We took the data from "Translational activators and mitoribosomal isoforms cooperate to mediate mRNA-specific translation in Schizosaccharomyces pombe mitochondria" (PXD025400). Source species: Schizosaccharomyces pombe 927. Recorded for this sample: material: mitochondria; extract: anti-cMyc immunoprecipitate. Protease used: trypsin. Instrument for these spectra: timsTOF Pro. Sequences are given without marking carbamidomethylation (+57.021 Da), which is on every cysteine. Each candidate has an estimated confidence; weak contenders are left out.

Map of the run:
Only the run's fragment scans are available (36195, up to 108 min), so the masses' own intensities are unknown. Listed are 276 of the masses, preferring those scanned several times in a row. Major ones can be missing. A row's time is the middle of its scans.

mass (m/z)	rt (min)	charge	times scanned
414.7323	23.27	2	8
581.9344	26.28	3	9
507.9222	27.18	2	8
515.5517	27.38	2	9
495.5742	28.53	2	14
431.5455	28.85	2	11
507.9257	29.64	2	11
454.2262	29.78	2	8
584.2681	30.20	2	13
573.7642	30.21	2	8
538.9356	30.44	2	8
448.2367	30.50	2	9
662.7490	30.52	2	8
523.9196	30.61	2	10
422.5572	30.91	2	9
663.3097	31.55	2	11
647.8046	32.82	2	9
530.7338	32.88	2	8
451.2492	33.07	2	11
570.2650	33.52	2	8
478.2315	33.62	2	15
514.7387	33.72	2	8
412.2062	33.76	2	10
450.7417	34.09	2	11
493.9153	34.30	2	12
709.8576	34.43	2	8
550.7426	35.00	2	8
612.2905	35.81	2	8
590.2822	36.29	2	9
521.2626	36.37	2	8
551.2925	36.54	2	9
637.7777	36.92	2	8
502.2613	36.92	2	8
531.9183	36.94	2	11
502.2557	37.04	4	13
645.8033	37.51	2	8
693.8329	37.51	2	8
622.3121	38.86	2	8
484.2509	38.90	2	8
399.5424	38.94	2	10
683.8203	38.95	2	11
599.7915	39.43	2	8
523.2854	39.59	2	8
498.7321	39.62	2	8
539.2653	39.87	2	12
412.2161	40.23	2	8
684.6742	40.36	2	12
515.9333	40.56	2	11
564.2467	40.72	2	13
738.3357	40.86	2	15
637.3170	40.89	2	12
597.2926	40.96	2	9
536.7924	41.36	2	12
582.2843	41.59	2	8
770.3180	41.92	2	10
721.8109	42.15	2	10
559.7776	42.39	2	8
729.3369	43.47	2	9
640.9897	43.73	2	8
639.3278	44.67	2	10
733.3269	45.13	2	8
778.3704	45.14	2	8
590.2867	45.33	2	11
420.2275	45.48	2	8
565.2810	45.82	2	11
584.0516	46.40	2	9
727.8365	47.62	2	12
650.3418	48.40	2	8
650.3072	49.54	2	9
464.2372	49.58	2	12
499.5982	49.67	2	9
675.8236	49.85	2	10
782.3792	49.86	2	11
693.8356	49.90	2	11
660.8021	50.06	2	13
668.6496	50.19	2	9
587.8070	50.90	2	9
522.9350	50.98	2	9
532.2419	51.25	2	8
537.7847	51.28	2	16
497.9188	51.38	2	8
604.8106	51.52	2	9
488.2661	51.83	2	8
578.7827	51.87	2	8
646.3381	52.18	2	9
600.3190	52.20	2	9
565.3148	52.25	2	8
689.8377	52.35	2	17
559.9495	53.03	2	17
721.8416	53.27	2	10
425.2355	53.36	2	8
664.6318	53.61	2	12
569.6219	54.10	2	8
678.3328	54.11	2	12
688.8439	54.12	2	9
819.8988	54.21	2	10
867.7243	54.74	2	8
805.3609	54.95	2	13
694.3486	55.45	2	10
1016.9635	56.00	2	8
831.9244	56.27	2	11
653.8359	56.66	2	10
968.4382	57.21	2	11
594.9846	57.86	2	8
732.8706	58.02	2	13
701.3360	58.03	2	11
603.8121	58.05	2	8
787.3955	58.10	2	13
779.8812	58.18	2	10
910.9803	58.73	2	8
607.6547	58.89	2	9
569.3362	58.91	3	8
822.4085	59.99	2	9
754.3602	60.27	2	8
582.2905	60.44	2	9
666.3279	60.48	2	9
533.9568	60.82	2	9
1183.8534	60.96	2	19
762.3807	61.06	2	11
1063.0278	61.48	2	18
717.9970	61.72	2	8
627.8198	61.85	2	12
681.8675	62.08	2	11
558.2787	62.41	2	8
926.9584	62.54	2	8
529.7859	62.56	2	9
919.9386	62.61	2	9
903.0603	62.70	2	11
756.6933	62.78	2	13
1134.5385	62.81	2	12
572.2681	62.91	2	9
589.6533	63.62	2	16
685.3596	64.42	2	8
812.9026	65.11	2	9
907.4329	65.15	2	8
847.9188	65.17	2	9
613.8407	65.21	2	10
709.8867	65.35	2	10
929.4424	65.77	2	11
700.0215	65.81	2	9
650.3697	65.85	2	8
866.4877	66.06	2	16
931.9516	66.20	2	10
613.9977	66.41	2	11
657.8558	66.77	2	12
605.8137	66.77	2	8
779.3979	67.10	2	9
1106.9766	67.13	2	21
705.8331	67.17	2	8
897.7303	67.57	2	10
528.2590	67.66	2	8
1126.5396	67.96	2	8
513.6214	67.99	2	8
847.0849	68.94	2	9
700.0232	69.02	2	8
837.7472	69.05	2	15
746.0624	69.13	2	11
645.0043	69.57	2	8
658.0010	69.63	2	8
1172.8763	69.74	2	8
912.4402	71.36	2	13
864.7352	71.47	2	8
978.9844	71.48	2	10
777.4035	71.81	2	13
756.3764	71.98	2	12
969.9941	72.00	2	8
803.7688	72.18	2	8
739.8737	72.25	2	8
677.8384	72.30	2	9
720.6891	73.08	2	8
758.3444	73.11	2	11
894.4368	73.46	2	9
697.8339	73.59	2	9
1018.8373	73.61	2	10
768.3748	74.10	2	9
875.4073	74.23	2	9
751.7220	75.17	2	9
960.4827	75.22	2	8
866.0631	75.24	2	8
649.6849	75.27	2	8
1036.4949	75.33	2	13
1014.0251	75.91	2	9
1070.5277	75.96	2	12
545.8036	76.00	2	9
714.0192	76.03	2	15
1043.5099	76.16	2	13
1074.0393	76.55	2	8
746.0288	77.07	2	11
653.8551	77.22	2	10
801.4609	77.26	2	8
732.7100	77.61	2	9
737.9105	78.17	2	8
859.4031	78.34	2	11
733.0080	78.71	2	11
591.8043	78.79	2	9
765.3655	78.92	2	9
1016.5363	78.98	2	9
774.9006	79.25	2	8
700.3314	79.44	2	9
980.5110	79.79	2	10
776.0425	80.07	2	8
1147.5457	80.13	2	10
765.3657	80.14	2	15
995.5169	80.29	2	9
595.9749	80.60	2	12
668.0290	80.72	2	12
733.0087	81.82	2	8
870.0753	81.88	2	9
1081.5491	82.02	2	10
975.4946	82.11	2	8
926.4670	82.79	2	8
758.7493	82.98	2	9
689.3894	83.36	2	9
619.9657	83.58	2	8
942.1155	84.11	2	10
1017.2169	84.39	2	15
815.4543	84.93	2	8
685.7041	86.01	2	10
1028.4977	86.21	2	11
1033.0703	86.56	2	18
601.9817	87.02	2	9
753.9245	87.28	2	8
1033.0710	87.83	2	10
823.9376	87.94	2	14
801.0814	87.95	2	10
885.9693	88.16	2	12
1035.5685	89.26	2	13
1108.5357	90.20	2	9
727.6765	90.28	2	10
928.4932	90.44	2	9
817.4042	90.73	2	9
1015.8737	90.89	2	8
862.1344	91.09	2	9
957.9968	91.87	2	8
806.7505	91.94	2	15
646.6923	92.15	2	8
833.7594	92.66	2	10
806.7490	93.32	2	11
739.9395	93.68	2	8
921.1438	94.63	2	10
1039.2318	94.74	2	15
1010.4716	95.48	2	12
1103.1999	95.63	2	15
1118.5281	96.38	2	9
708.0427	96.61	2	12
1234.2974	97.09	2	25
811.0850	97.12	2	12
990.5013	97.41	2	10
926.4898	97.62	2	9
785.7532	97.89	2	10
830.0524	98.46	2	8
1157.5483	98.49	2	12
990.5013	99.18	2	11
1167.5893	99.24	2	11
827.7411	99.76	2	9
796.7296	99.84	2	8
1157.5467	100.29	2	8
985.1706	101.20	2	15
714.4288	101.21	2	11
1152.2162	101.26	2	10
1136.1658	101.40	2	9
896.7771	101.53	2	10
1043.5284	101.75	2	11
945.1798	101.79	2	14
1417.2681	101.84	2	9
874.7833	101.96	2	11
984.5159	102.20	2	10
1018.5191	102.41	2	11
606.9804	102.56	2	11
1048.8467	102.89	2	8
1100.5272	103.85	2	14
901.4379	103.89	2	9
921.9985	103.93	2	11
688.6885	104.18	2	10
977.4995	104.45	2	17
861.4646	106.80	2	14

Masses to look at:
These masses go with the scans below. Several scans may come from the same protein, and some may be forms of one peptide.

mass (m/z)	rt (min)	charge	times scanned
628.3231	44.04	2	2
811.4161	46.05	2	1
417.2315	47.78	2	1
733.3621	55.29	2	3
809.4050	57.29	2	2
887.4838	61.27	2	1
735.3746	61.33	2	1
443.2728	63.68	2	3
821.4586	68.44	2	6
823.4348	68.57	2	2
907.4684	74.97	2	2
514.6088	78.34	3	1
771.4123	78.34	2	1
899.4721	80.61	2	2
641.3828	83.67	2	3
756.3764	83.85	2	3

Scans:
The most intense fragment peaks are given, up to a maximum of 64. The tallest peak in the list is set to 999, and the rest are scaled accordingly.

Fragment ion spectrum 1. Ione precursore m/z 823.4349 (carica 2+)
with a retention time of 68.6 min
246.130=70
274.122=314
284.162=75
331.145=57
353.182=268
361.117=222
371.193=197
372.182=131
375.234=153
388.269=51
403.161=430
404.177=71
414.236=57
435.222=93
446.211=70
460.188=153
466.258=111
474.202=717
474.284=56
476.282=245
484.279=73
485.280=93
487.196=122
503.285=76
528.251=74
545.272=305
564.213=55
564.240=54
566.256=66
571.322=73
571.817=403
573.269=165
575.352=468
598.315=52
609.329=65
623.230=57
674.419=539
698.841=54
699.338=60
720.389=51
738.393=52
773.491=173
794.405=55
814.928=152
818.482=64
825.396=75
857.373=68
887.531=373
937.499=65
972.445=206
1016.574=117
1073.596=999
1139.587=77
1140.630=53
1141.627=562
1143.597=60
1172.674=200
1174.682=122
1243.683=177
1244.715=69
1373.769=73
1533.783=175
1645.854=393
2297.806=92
Possible peptides:
#1 LCEAVGENVVVTSIR - high, 99%
Explained peaks: 246.130 is a2; 274.122 is b2; 361.117 is int CEA; 375.234 is y3; 403.161 is b3; 460.188 is int CEAV; 474.202 is b4; 476.282 is y4; 545.272 is a5; 573.269 is b5; 575.352 is y5; 674.419 is y6; 773.491 is y7; 814.928 is prec-NH3^2; 887.531 is y8; 972.445 is b9; 1016.574 is y9; 1073.596 is y10; 1172.674 is y11; 1645.854 is prec

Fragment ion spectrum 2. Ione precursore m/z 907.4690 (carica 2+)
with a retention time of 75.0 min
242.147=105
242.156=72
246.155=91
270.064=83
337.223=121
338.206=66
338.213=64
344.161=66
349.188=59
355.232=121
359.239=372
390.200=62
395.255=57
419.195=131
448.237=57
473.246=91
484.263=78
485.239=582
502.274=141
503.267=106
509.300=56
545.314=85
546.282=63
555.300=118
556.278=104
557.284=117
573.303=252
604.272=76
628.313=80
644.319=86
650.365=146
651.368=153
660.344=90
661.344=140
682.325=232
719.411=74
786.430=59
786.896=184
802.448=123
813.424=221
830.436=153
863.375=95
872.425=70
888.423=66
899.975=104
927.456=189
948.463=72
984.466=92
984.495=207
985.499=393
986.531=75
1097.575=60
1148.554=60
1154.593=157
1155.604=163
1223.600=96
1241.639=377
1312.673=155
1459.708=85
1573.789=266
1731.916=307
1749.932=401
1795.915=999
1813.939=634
Possible peptides:
#1 QILM[+15.9949]ASGIGNYYQIAR - high, 99%
Explained peaks: 242.147 is b2; 246.155 is y2; 337.223 is b3-H2O; 338.206 is b3-NH3; 355.232 is b3; 359.239 is y3; 419.195 is int LM[+15.9949]AS; 484.263 is b4-H2O; 485.239 is b4-NH3; 502.274 is b4; 545.314 is a5; 555.300 is b5-H2O; 556.278 is b5-NH3; 573.303 is b5; 650.365 is y5; 660.344 is b6; 786.896 is y14^2; 802.448 is a8; 813.424 is y6; 830.436 is b8; 927.456 is y7; 984.495 is y8; 1097.575 is y9; 1154.593 is y10; 1155.604 is y10+i; 1223.600 is y11-H2O; 1241.639 is y11; 1312.673 is y12; 1459.708 is y13

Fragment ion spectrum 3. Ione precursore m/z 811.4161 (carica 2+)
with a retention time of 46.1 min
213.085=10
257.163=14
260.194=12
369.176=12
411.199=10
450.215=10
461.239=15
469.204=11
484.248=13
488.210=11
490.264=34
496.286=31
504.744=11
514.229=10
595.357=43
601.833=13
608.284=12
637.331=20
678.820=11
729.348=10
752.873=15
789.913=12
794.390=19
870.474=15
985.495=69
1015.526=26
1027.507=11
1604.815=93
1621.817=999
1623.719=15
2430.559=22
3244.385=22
Possible peptides:
#1 REPLVSSTDFSQQK - fairly high, 90%
Explained peaks: 257.163 is y2-H2O; 484.248 is b9-H2O^2; 490.264 is y4; 496.286 is b4; 514.229 is y9^2; 595.357 is b5; 637.331 is y5; 729.348 is b13-H2O^2; 870.474 is b8; 985.495 is b9; 1621.817 is prec

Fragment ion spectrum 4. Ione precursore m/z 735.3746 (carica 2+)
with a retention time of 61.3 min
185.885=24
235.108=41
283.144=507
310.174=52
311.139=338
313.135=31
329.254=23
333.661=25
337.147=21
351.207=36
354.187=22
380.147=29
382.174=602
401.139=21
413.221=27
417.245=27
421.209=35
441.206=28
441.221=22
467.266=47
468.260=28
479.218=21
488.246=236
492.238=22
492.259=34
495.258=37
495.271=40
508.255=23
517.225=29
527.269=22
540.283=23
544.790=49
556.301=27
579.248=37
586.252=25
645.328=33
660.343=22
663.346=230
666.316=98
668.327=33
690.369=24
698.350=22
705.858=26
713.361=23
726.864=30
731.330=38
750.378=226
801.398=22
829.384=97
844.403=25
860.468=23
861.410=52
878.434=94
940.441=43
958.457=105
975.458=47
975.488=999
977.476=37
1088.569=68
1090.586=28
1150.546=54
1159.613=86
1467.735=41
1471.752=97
Possible peptides:
#1 FYALPQSPQQYK - high, 99%
Explained peaks: 235.108 is int YA; 283.144 is a2; 310.174 is y2; 311.139 is b2; 382.174 is b3; 421.209 is y3-NH3; 441.206 is int QSPQ; 467.266 is a4; 488.246 is y8^2; 495.258 is b4; 544.790 is y9^2; 663.346 is y5; 666.316 is int PQSPQQ; 726.864 is prec-NH3^2; 750.378 is y6; 861.410 is y7-NH3; 878.434 is y7; 958.457 is y8-NH3; 975.488 is y8; 1088.569 is y9; 1159.613 is y10

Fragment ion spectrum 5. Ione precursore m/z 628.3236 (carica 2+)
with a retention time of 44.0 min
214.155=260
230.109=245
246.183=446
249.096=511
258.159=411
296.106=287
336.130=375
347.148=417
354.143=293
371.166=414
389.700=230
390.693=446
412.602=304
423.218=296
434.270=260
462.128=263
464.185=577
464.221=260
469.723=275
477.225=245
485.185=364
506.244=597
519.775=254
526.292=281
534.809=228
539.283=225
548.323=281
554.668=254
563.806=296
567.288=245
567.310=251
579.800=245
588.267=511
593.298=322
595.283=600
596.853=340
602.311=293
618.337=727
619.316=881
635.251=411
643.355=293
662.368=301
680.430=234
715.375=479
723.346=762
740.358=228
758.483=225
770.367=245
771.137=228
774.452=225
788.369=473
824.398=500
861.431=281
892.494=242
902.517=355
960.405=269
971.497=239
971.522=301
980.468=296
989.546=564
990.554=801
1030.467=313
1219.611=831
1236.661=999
Possible peptides:
#1 EHSQLQTWVK - high, 99%
Explained peaks: 246.183 is y2; 249.096 is b2-H2O; 336.130 is b3-H2O; 354.143 is b3; 464.185 is b4-H2O; 563.806 is y9^2; 567.288 is a5; 595.283 is b5; 619.316 is prec-H2O^2; 643.355 is y5-H2O; 723.346 is b6; 774.452 is y6; 824.398 is b7; 902.517 is y7; 971.522 is y8-H2O; 989.546 is y8

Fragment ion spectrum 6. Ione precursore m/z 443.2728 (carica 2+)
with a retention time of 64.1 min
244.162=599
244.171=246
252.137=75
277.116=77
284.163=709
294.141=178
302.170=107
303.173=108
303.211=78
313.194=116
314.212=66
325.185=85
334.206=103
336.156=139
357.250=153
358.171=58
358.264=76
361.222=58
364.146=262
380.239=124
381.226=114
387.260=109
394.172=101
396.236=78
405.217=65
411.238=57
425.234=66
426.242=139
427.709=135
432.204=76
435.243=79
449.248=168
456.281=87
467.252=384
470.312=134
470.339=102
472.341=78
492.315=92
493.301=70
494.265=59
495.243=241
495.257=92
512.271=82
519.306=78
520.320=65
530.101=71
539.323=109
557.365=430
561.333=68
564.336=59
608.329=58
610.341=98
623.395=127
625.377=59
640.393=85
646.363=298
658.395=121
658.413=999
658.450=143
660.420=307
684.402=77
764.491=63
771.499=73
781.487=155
Possible peptides:
#1 NITSLLPK - high, 99%
Explained peaks: 244.162 is y2; 284.163 is int ITS-H2O; 302.170 is int ITS; 357.250 is y3; 470.339 is y4; 512.271 is b5-NH3; 557.365 is y5; 658.413 is y6; 771.499 is y7

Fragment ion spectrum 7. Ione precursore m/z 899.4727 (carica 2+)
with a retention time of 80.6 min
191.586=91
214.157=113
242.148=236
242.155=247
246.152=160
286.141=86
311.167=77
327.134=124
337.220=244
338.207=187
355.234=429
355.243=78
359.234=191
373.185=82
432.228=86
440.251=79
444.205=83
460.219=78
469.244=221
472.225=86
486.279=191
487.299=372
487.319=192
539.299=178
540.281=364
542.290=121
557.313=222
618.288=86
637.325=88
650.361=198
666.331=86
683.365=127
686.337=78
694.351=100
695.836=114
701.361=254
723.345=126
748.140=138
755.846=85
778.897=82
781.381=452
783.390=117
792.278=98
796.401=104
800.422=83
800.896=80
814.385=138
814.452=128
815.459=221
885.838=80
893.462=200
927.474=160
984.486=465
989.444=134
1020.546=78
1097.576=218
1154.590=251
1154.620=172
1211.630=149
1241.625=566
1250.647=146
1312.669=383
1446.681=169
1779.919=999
Compared with scan 2, this peptide measures about 15.99 Da lighter. Shared peaks include scan 2's y3, y5, y7, y8, y9, y10, y11 and y12. Shifted by that mass, divided by the ion's charge: that scan's b4 to 486.279, b5 to 557.313, b8 to 814.452, y14^2 to 778.897.
Possible peptides:
#1 QILMASGIGNYYQIAR - high, 99%
Explained peaks: 214.157 is a2; 242.148 is b2; 246.152 is y2; 327.134 is int YY; 337.220 is b3-H2O; 338.207 is b3-NH3; 355.234 is b3; 359.234 is y3; 469.244 is b4-NH3; 486.279 is b4; 487.299 is y4; 539.299 is b5-H2O; 540.281 is b5-NH3; 557.313 is b5; 650.361 is y5; 683.365 is b7-H2O; 701.361 is b7; 778.897 is y14^2; 796.401 is y6-NH3; 814.452 is b8; 927.474 is y7; 984.486 is y8; 1097.576 is y9; 1154.590 is y10; 1241.625 is y11; 1312.669 is y12

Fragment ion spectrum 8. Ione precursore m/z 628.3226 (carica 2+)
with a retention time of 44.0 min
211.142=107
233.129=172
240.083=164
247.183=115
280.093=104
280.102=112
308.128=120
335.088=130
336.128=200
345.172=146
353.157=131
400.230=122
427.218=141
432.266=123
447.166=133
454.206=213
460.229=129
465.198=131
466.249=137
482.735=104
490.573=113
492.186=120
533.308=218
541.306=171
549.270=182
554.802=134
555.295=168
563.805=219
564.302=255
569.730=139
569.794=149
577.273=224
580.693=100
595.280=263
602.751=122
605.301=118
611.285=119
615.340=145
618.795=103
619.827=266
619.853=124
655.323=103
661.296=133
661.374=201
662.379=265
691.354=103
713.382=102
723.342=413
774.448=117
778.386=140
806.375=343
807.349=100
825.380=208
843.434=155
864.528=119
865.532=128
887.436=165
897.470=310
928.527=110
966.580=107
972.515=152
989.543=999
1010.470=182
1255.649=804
The same precursor as scan 5 and at about the same time. Shared peaks include scan 5's b5, b6, y6, y8 and y9^2.
Possible peptides:
#1 EHSQLQTWVK - high, 99%
Explained peaks: 336.128 is b3-H2O; 353.157 is int HSQ; 432.266 is y3; 533.308 is y4; 554.802 is y9-H2O^2; 555.295 is y9-NH3^2; 563.805 is y9^2; 564.302 is y9^2+i; 577.273 is b5-H2O; 595.280 is b5; 661.374 is y5; 723.342 is b6; 774.448 is y6; 806.375 is b7-H2O; 972.515 is y8-NH3; 989.543 is y8; 1010.470 is b8; 1255.649 is prec

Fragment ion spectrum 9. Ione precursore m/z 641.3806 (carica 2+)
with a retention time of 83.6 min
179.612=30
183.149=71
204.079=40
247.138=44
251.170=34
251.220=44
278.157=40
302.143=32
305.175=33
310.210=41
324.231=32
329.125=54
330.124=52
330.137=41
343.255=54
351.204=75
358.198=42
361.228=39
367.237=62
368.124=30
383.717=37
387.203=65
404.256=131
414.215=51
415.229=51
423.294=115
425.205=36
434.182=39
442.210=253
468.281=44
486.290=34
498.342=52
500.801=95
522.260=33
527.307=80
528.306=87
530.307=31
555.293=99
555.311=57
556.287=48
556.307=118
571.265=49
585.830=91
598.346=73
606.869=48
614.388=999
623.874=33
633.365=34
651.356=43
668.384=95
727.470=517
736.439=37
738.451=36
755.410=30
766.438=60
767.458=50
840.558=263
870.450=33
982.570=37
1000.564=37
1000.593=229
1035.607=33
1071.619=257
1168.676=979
Possible peptides:
#1 LPACLLPLVGTK - high, 99%
Explained peaks: 183.149 is a2; 324.231 is int LLP; 329.125 is int PAC; 367.237 is int PLVG; 387.203 is int CLL; 404.256 is y4; 414.215 is a4; 423.294 is int LPLV; 442.210 is b4; 468.281 is int PLVGT; 500.801 is y9^2; 527.307 is y10-H2O^2; 555.293 is b5; 614.388 is y6; 668.384 is b6; 727.470 is y7; 840.558 is y8; 982.570 is y9-H2O; 1000.593 is y9; 1071.619 is y10; 1168.676 is y11

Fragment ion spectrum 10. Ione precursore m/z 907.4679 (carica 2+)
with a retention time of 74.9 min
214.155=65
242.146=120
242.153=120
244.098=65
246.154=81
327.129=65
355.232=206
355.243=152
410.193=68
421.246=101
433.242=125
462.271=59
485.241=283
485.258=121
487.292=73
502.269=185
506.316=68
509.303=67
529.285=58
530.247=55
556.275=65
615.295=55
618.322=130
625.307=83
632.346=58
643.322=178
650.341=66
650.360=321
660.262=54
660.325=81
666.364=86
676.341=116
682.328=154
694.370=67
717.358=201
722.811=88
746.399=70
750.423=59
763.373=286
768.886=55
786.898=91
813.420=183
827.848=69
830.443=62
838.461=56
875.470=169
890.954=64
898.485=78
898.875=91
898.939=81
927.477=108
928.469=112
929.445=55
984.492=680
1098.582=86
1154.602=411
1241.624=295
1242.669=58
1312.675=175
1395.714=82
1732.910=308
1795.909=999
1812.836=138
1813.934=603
Same precursor as scan 2 and at about the same time. Shared peaks include scan 2's y5, y6, y7, y8, y10, y11, y12 and y14^2.
Possible peptides:
#1 QILM[+15.9949]ASGIGNYYQIAR - high, 99%
Explained peaks: 214.155 is a2; 242.153 is b2; 246.154 is y2; 355.232 is b3; 485.241 is b4-NH3; 487.292 is y4; 502.269 is b4; 556.275 is b5-NH3; 643.322 is b6-NH3; 650.360 is y5; 717.358 is b7; 786.898 is y14^2; 813.420 is y6; 830.443 is b8; 875.470 is prec-CH4SO^2; 898.939 is prec-NH3^2; 927.477 is y7; 984.492 is y8; 1154.602 is y10; 1241.624 is y11; 1312.675 is y12; 1813.934 is prec

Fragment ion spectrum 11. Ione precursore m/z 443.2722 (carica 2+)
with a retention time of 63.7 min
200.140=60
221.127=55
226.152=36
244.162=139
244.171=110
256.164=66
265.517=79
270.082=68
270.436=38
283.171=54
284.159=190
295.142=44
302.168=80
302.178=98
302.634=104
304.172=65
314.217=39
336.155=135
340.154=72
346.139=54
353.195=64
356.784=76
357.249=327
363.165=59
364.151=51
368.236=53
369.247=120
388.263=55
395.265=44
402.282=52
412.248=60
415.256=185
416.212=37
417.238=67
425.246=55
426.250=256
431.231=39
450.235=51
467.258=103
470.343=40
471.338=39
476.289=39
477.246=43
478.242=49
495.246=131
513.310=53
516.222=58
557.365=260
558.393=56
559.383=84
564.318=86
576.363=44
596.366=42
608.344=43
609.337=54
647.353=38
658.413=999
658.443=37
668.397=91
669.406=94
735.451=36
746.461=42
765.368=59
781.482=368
The same precursor as scan 6 and at about the same time. Recurring here: that scan's y2, y3, y5 and y6.
Possible peptides:
#1 NITSLLPK - high, 99%
Explained peaks: 200.140 is a2; 244.162 is y2; 357.249 is y3; 415.256 is int ITSL; 416.212 is b4; 557.365 is y5; 658.413 is y6

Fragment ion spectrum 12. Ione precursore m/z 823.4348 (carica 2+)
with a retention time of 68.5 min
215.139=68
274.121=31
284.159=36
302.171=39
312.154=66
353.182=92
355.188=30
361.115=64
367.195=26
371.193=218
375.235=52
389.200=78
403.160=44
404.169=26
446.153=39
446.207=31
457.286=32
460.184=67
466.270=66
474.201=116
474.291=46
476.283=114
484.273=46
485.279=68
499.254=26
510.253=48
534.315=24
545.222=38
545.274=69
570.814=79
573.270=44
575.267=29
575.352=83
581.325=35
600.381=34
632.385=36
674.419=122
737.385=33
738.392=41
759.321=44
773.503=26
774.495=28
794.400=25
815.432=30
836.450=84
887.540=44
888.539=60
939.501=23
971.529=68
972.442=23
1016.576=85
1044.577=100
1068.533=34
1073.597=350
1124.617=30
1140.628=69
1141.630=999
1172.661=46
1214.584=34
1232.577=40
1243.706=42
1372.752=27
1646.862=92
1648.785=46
The same precursor as scan 1 and at about the same time. Shared peaks include scan 1's y4, y5, y6, y7, y8, y9, y10 and y11.
Possible peptides:
#1 LCEAVGENVVVTSIR - high, 99%
Explained peaks: 274.121 is b2; 284.159 is int TSI-H2O; 302.171 is int TSI; 361.115 is int CEA; 375.235 is y3; 403.160 is b3; 446.207 is a4; 460.184 is int CEAV; 474.201 is b4; 476.283 is y4; 545.274 is a5; 573.270 is b5; 575.352 is y5; 674.419 is y6; 759.321 is b7; 773.503 is y7; 887.540 is y8; 972.442 is b9; 1016.576 is y9; 1073.597 is y10; 1172.661 is y11; 1243.706 is y12; 1372.752 is y13

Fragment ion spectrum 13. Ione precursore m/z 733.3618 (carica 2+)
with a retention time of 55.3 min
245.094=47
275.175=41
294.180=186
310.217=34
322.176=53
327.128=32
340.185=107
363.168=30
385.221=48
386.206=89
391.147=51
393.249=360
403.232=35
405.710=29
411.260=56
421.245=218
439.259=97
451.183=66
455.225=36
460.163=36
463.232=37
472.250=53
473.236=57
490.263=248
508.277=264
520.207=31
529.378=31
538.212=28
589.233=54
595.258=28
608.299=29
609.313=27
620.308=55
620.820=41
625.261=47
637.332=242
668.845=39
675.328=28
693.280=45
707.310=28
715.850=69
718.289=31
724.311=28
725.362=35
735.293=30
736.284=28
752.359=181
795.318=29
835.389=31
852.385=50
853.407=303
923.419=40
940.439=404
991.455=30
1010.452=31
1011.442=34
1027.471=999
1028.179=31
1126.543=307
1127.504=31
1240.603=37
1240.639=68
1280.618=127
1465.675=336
Relative to scan 3, this peptide measures about 156.11 Da lighter. Shared peaks include scan 3's y4 and y5. Shifted by that mass: scan 3's b4 to 340.185 (b3 here), b5 to 439.259 (b4 here).
Possible peptides:
#1 EPLVSSTDFSQQK - high, 99%
Explained peaks: 275.175 is y2; 322.176 is b3-H2O; 340.185 is b3; 363.168 is int FSQ; 385.221 is y3-H2O; 386.206 is y3-NH3; 391.147 is int SSTD; 403.232 is y3; 411.260 is a4; 421.245 is b4-H2O; 439.259 is b4; 451.183 is int STDF; 472.250 is y4-H2O; 473.236 is y4-NH3; 490.263 is y4; 508.277 is b5-H2O; 620.308 is y11^2; 637.332 is y5; 668.845 is y12^2; 752.359 is y6; 835.389 is y7-H2O; 853.407 is y7; 923.419 is y8-NH3; 940.439 is y8; 1010.452 is y9-NH3; 1027.471 is y9; 1126.543 is y10

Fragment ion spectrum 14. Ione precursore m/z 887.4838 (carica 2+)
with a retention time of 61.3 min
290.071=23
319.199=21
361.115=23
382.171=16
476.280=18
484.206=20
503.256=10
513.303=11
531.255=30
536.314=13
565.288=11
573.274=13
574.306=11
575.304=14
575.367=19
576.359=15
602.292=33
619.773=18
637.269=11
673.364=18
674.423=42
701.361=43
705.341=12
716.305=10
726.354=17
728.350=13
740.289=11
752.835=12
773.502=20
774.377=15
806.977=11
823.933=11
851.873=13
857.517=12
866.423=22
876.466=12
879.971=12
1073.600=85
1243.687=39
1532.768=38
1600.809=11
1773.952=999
Against scan 1, this peptide measures about 128.10 Da heavier. Recurring here: that scan's y4, y6 and y10. Shifted by that mass: scan 1's b3 to 531.255 (b4 here), b4 to 602.292 (b5 here), b5 to 701.361 (b6 here).
Possible peptides:
#1 KLCEAVGENVVVTSIR - fairly high, 90%
Explained peaks: 476.280 is y4; 531.255 is b4; 602.292 is b5; 673.364 is a6; 674.423 is y6; 701.361 is b6; 1073.600 is y10; 1243.687 is y12; 1532.768 is y14; 1773.952 is prec

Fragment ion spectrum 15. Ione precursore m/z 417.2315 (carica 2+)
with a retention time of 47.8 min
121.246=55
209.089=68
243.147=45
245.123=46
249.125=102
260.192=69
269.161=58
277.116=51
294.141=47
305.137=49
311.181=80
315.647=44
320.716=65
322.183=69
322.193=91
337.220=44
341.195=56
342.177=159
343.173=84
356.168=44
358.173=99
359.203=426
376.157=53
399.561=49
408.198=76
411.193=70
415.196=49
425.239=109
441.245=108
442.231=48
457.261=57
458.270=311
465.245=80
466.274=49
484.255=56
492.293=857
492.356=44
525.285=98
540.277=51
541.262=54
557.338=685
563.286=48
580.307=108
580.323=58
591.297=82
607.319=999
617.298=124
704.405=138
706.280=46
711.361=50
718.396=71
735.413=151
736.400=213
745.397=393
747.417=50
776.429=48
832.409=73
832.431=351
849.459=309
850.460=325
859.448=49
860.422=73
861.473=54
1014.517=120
Possible peptides:
#1 EFVVPSR - high, 99%
Explained peaks: 245.123 is y2-NH3; 249.125 is a2; 277.116 is b2; 341.195 is y3-H2O; 342.177 is y3-NH3; 358.173 is b3-H2O; 359.203 is y3; 441.245 is y4-NH3; 458.270 is y4; 557.338 is y5; 704.405 is y6

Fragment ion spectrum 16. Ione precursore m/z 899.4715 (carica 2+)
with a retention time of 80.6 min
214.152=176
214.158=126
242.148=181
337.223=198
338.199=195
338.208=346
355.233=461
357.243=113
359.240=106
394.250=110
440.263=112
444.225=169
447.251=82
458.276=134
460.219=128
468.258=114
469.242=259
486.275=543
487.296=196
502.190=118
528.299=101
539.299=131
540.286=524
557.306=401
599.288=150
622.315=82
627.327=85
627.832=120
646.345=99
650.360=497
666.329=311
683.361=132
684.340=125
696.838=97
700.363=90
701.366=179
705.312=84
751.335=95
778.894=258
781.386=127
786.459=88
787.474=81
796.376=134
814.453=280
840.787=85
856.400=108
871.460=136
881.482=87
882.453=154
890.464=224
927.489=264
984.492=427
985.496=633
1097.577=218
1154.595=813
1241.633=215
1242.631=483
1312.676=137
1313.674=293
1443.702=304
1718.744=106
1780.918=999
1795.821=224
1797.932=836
Same precursor as scan 7 and at about the same time. Recurring here: that scan's y4, y5, y8, y9, y10, y11, y12 and y14^2.
Possible peptides:
#1 QILMASGIGNYYQIAR - high, 99%
Explained peaks: 214.158 is a2; 242.148 is b2; 337.223 is b3-H2O; 338.208 is b3-NH3; 355.233 is b3; 359.240 is y3; 458.276 is a4; 468.258 is b4-H2O; 469.242 is b4-NH3; 486.275 is b4; 487.296 is y4; 539.299 is b5-H2O; 540.286 is b5-NH3; 557.306 is b5; 627.327 is b6-NH3; 650.360 is y5; 683.361 is b7-H2O; 684.340 is b7-NH3; 701.366 is b7; 778.894 is y14^2; 814.453 is b8; 871.460 is b9; 890.464 is prec-H2O^2; 984.492 is y8; 985.496 is b10; 1097.577 is y9; 1154.595 is y10; 1241.633 is y11; 1312.676 is y12; 1443.702 is y13; 1797.932 is prec

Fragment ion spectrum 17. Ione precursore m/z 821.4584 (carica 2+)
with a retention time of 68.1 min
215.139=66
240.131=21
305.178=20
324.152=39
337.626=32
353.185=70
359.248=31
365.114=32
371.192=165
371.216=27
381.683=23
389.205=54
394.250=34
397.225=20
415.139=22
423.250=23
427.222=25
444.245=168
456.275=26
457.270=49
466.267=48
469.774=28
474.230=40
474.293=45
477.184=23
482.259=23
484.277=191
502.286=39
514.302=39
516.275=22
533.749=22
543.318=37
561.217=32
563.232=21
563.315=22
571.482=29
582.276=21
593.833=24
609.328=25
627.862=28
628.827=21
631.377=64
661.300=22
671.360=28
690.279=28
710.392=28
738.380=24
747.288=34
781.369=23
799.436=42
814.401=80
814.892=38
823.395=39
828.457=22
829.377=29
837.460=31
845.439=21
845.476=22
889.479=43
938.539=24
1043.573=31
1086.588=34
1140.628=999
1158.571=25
Possible peptides:
#1 TLSSIPPESVVQVTGK - fairly high, 90%
Explained peaks: 215.139 is b2; 305.178 is y3; 371.192 is b4-H2O; 389.205 is b4; 474.293 is a5; 484.277 is b5-H2O; 502.286 is b5; 514.302 is y5-H2O; 609.328 is int PPESVV; 631.377 is y6; 1043.573 is y10; 1140.628 is y11

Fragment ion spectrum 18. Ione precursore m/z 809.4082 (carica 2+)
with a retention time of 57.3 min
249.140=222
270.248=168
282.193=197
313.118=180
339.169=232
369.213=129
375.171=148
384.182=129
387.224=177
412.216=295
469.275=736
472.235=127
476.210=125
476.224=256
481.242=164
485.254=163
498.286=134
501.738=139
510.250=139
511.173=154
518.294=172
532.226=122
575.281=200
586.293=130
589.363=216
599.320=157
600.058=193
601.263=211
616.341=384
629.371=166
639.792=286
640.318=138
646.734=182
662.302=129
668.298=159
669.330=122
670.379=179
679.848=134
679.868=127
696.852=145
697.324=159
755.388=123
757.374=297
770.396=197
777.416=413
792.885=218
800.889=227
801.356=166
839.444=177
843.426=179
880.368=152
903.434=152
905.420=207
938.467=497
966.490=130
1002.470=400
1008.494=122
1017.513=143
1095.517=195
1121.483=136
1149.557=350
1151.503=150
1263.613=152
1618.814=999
Possible peptides:
#1 NLQLFPGDEKPGM[+15.9949]R - fairly high, 90%
Explained peaks: 339.169 is b3-NH3; 469.275 is b4; 476.224 is y4; 501.738 is y9^2; 575.281 is y10^2; 599.320 is b5-NH3; 616.341 is b5; 640.318 is b12-NH3^2; 800.889 is prec-NH3^2; 905.420 is y8; 938.467 is y9-CH4SO; 1002.470 is y9; 1149.557 is y10

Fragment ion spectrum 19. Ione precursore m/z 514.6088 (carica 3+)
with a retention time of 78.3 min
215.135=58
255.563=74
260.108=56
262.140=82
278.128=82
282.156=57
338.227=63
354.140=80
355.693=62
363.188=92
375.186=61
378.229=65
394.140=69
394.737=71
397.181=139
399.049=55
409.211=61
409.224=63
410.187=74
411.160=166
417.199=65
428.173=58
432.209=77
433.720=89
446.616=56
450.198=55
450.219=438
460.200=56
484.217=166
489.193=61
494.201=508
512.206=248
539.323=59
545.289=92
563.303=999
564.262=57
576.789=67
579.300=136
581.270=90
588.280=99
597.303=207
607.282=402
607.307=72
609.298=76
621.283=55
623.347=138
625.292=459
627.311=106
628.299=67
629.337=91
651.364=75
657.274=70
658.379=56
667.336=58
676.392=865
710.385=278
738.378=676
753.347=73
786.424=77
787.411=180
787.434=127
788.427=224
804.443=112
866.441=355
Possible peptides:
#1 DTHGTILQLLSTDK - high, 99%
Explained peaks: 262.140 is y2; 282.156 is y5^2; 354.140 is b3; 363.188 is y3; 397.181 is int THGT; 411.160 is b4; 417.199 is int LSTD; 432.209 is y4-H2O; 433.720 is b8^2; 450.219 is y4; 484.217 is a5; 494.201 is b5-H2O; 512.206 is b5; 545.289 is y5-H2O; 563.303 is y5; 597.303 is a6; 607.282 is b6-H2O; 625.292 is b6; 658.379 is y6-H2O; 676.392 is y6; 710.385 is a7; 738.378 is b7; 786.424 is y7-H2O; 787.411 is y7-NH3; 804.443 is y7; 866.441 is b8

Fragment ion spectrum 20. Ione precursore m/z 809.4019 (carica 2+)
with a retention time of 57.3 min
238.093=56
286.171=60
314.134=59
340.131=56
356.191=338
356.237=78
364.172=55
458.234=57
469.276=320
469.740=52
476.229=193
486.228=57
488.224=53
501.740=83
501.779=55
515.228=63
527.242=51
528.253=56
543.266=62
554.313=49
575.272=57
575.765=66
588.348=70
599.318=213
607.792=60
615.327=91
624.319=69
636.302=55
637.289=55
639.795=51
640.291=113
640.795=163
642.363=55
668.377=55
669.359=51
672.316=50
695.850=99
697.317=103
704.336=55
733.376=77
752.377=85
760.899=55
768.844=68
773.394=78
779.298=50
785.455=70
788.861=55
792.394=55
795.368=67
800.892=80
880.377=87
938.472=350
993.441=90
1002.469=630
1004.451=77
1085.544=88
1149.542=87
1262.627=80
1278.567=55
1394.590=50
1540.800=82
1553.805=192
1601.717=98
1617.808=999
Same precursor as scan 18 and at about the same time. The peaks in common include that scan's b4, y4, y9, y9^2, y10 and y10^2.
Possible peptides:
#1 NLQLFPGDEKPGM[+15.9949]R - high, 98%
Explained peaks: 356.191 is b3; 469.276 is b4; 469.740 is y9-CH4SO^2; 476.229 is y4; 501.740 is y9^2; 575.272 is y10^2; 599.318 is b5-NH3; 695.850 is y12^2; 733.376 is y6; 752.377 is y13^2; 800.892 is prec-NH3^2; 938.472 is y9-CH4SO; 1002.469 is y9; 1085.544 is y10-CH4SO; 1149.542 is y10; 1262.627 is y11; 1617.808 is prec

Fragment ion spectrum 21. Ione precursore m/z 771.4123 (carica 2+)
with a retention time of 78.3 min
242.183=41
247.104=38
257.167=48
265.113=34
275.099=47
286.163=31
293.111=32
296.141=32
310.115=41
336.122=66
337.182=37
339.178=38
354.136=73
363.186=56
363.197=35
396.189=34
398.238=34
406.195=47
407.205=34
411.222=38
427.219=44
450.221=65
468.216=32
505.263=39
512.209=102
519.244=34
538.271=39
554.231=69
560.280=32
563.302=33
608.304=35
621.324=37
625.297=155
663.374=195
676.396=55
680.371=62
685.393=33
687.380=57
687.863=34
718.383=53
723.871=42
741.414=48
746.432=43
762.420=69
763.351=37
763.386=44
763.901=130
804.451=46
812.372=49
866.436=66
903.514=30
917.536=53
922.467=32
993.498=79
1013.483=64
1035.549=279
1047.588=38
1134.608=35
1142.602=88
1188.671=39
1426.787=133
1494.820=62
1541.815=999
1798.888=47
The same neutral mass as scan 19, at another charge and at about the same time. Shared peaks include that scan's b5, b6, b8, y3, y4, y5, y6 and y7.
Possible peptides:
#1 DTHGTILQLLSTDK - high, 99%
Explained peaks: 354.136 is b3; 363.186 is y3; 450.221 is y4; 512.209 is b5; 563.302 is y5; 625.297 is b6; 663.374 is y12^2; 676.396 is y6; 762.420 is prec-H2O^2; 804.451 is y7; 866.436 is b8; 917.536 is y8; 1188.671 is y11; 1426.787 is y13; 1541.815 is prec

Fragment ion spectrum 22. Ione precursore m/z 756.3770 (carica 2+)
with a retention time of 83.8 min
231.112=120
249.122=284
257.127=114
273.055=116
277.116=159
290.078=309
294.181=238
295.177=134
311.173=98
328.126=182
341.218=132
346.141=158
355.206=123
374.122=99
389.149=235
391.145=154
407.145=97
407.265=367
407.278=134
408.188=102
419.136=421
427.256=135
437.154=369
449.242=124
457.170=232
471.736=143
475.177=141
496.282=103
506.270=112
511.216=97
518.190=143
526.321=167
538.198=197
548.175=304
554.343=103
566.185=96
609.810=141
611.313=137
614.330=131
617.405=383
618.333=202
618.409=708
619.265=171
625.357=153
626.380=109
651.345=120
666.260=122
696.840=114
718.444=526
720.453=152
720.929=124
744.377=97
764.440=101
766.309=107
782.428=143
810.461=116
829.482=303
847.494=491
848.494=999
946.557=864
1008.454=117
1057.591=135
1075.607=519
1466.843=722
Possible peptides:
#1 EFCEVETPLLFK - high, 99%
Explained peaks: 249.122 is a2; 277.116 is b2; 294.181 is y2; 389.149 is int CEV; 407.265 is y3; 419.136 is b3-H2O; 437.154 is b3; 518.190 is int CEVE; 538.198 is a4; 548.175 is b4-H2O; 566.185 is b4; 609.810 is y10-NH3^2; 617.405 is y5; 718.444 is y6; 829.482 is y7-H2O; 847.494 is y7; 946.557 is y8; 1057.591 is y9-H2O; 1075.607 is y9

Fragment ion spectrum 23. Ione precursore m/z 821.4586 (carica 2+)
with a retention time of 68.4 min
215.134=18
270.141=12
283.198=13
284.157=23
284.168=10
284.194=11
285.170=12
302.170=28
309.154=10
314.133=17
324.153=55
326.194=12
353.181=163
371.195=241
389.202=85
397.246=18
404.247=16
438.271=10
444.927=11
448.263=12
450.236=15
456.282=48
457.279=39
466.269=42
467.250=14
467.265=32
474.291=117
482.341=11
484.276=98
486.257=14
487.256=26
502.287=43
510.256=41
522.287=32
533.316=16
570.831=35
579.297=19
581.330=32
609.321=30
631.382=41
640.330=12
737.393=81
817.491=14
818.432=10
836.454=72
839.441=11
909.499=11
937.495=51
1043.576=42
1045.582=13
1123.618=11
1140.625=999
Same precursor as scan 17 and at about the same time. Shared peaks include scan 17's b4, b5, y6, y10 and y11.
Possible peptides:
#1 TLSSIPPESVVQVTGK - fairly high, 90%
Explained peaks: 284.157 is b3-H2O; 302.170 is b3; 314.133 is int PES; 324.153 is int PPE; 371.195 is b4-H2O; 389.202 is b4; 404.247 is y4; 474.291 is a5; 484.276 is b5-H2O; 502.287 is b5; 510.256 is int PPESV; 522.287 is y10^2; 581.330 is b6-H2O; 609.321 is int PPESVV; 631.382 is y6; 640.330 is int PESVVQ; 817.491 is y8; 1043.576 is y10; 1123.618 is y11-NH3; 1140.625 is y11

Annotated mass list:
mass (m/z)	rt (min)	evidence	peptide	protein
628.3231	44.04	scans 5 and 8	EHSQLQTWVK	msd1
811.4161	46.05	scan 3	REPLVSSTDFSQQK	msd1
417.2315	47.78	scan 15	EFVVPSR	msd1
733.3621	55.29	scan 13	EPLVSSTDFSQQK	msd1
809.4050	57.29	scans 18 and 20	NLQLFPGDEKPGM[+15.9949]R	msd1
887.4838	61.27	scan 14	KLCEAVGENVVVTSIR	msd1
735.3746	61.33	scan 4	FYALPQSPQQYK	msd1
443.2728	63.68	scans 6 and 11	NITSLLPK	msd1
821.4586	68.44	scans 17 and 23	TLSSIPPESVVQVTGK	msd1
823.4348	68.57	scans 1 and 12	LCEAVGENVVVTSIR	msd1
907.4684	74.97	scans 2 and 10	QILM[+15.9949]ASGIGNYYQIAR	msd1
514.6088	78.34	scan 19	DTHGTILQLLSTDK	msd1
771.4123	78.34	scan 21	DTHGTILQLLSTDK	msd1
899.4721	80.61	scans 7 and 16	QILMASGIGNYYQIAR	msd1
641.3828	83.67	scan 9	LPACLLPLVGTK	msd1
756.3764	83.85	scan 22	EFCEVETPLLFK	msd1

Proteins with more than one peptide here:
- Scans 1, 2, 3, 4, 5, 6, 7, 8, 9, 10, 11, 12, 13, 14, 15, 16, 17, 18, 19, 20, 21, 22 and 23: 14 peptides of Aspartate--tRNA ligase, mitochondrial (msd1, O94242). These scans cover residues 6-17, 42-55, 62-75, 82-97, 127-140, 177-188, 196-202, 208-235, 317-324 and 350-375 of its 611 residues.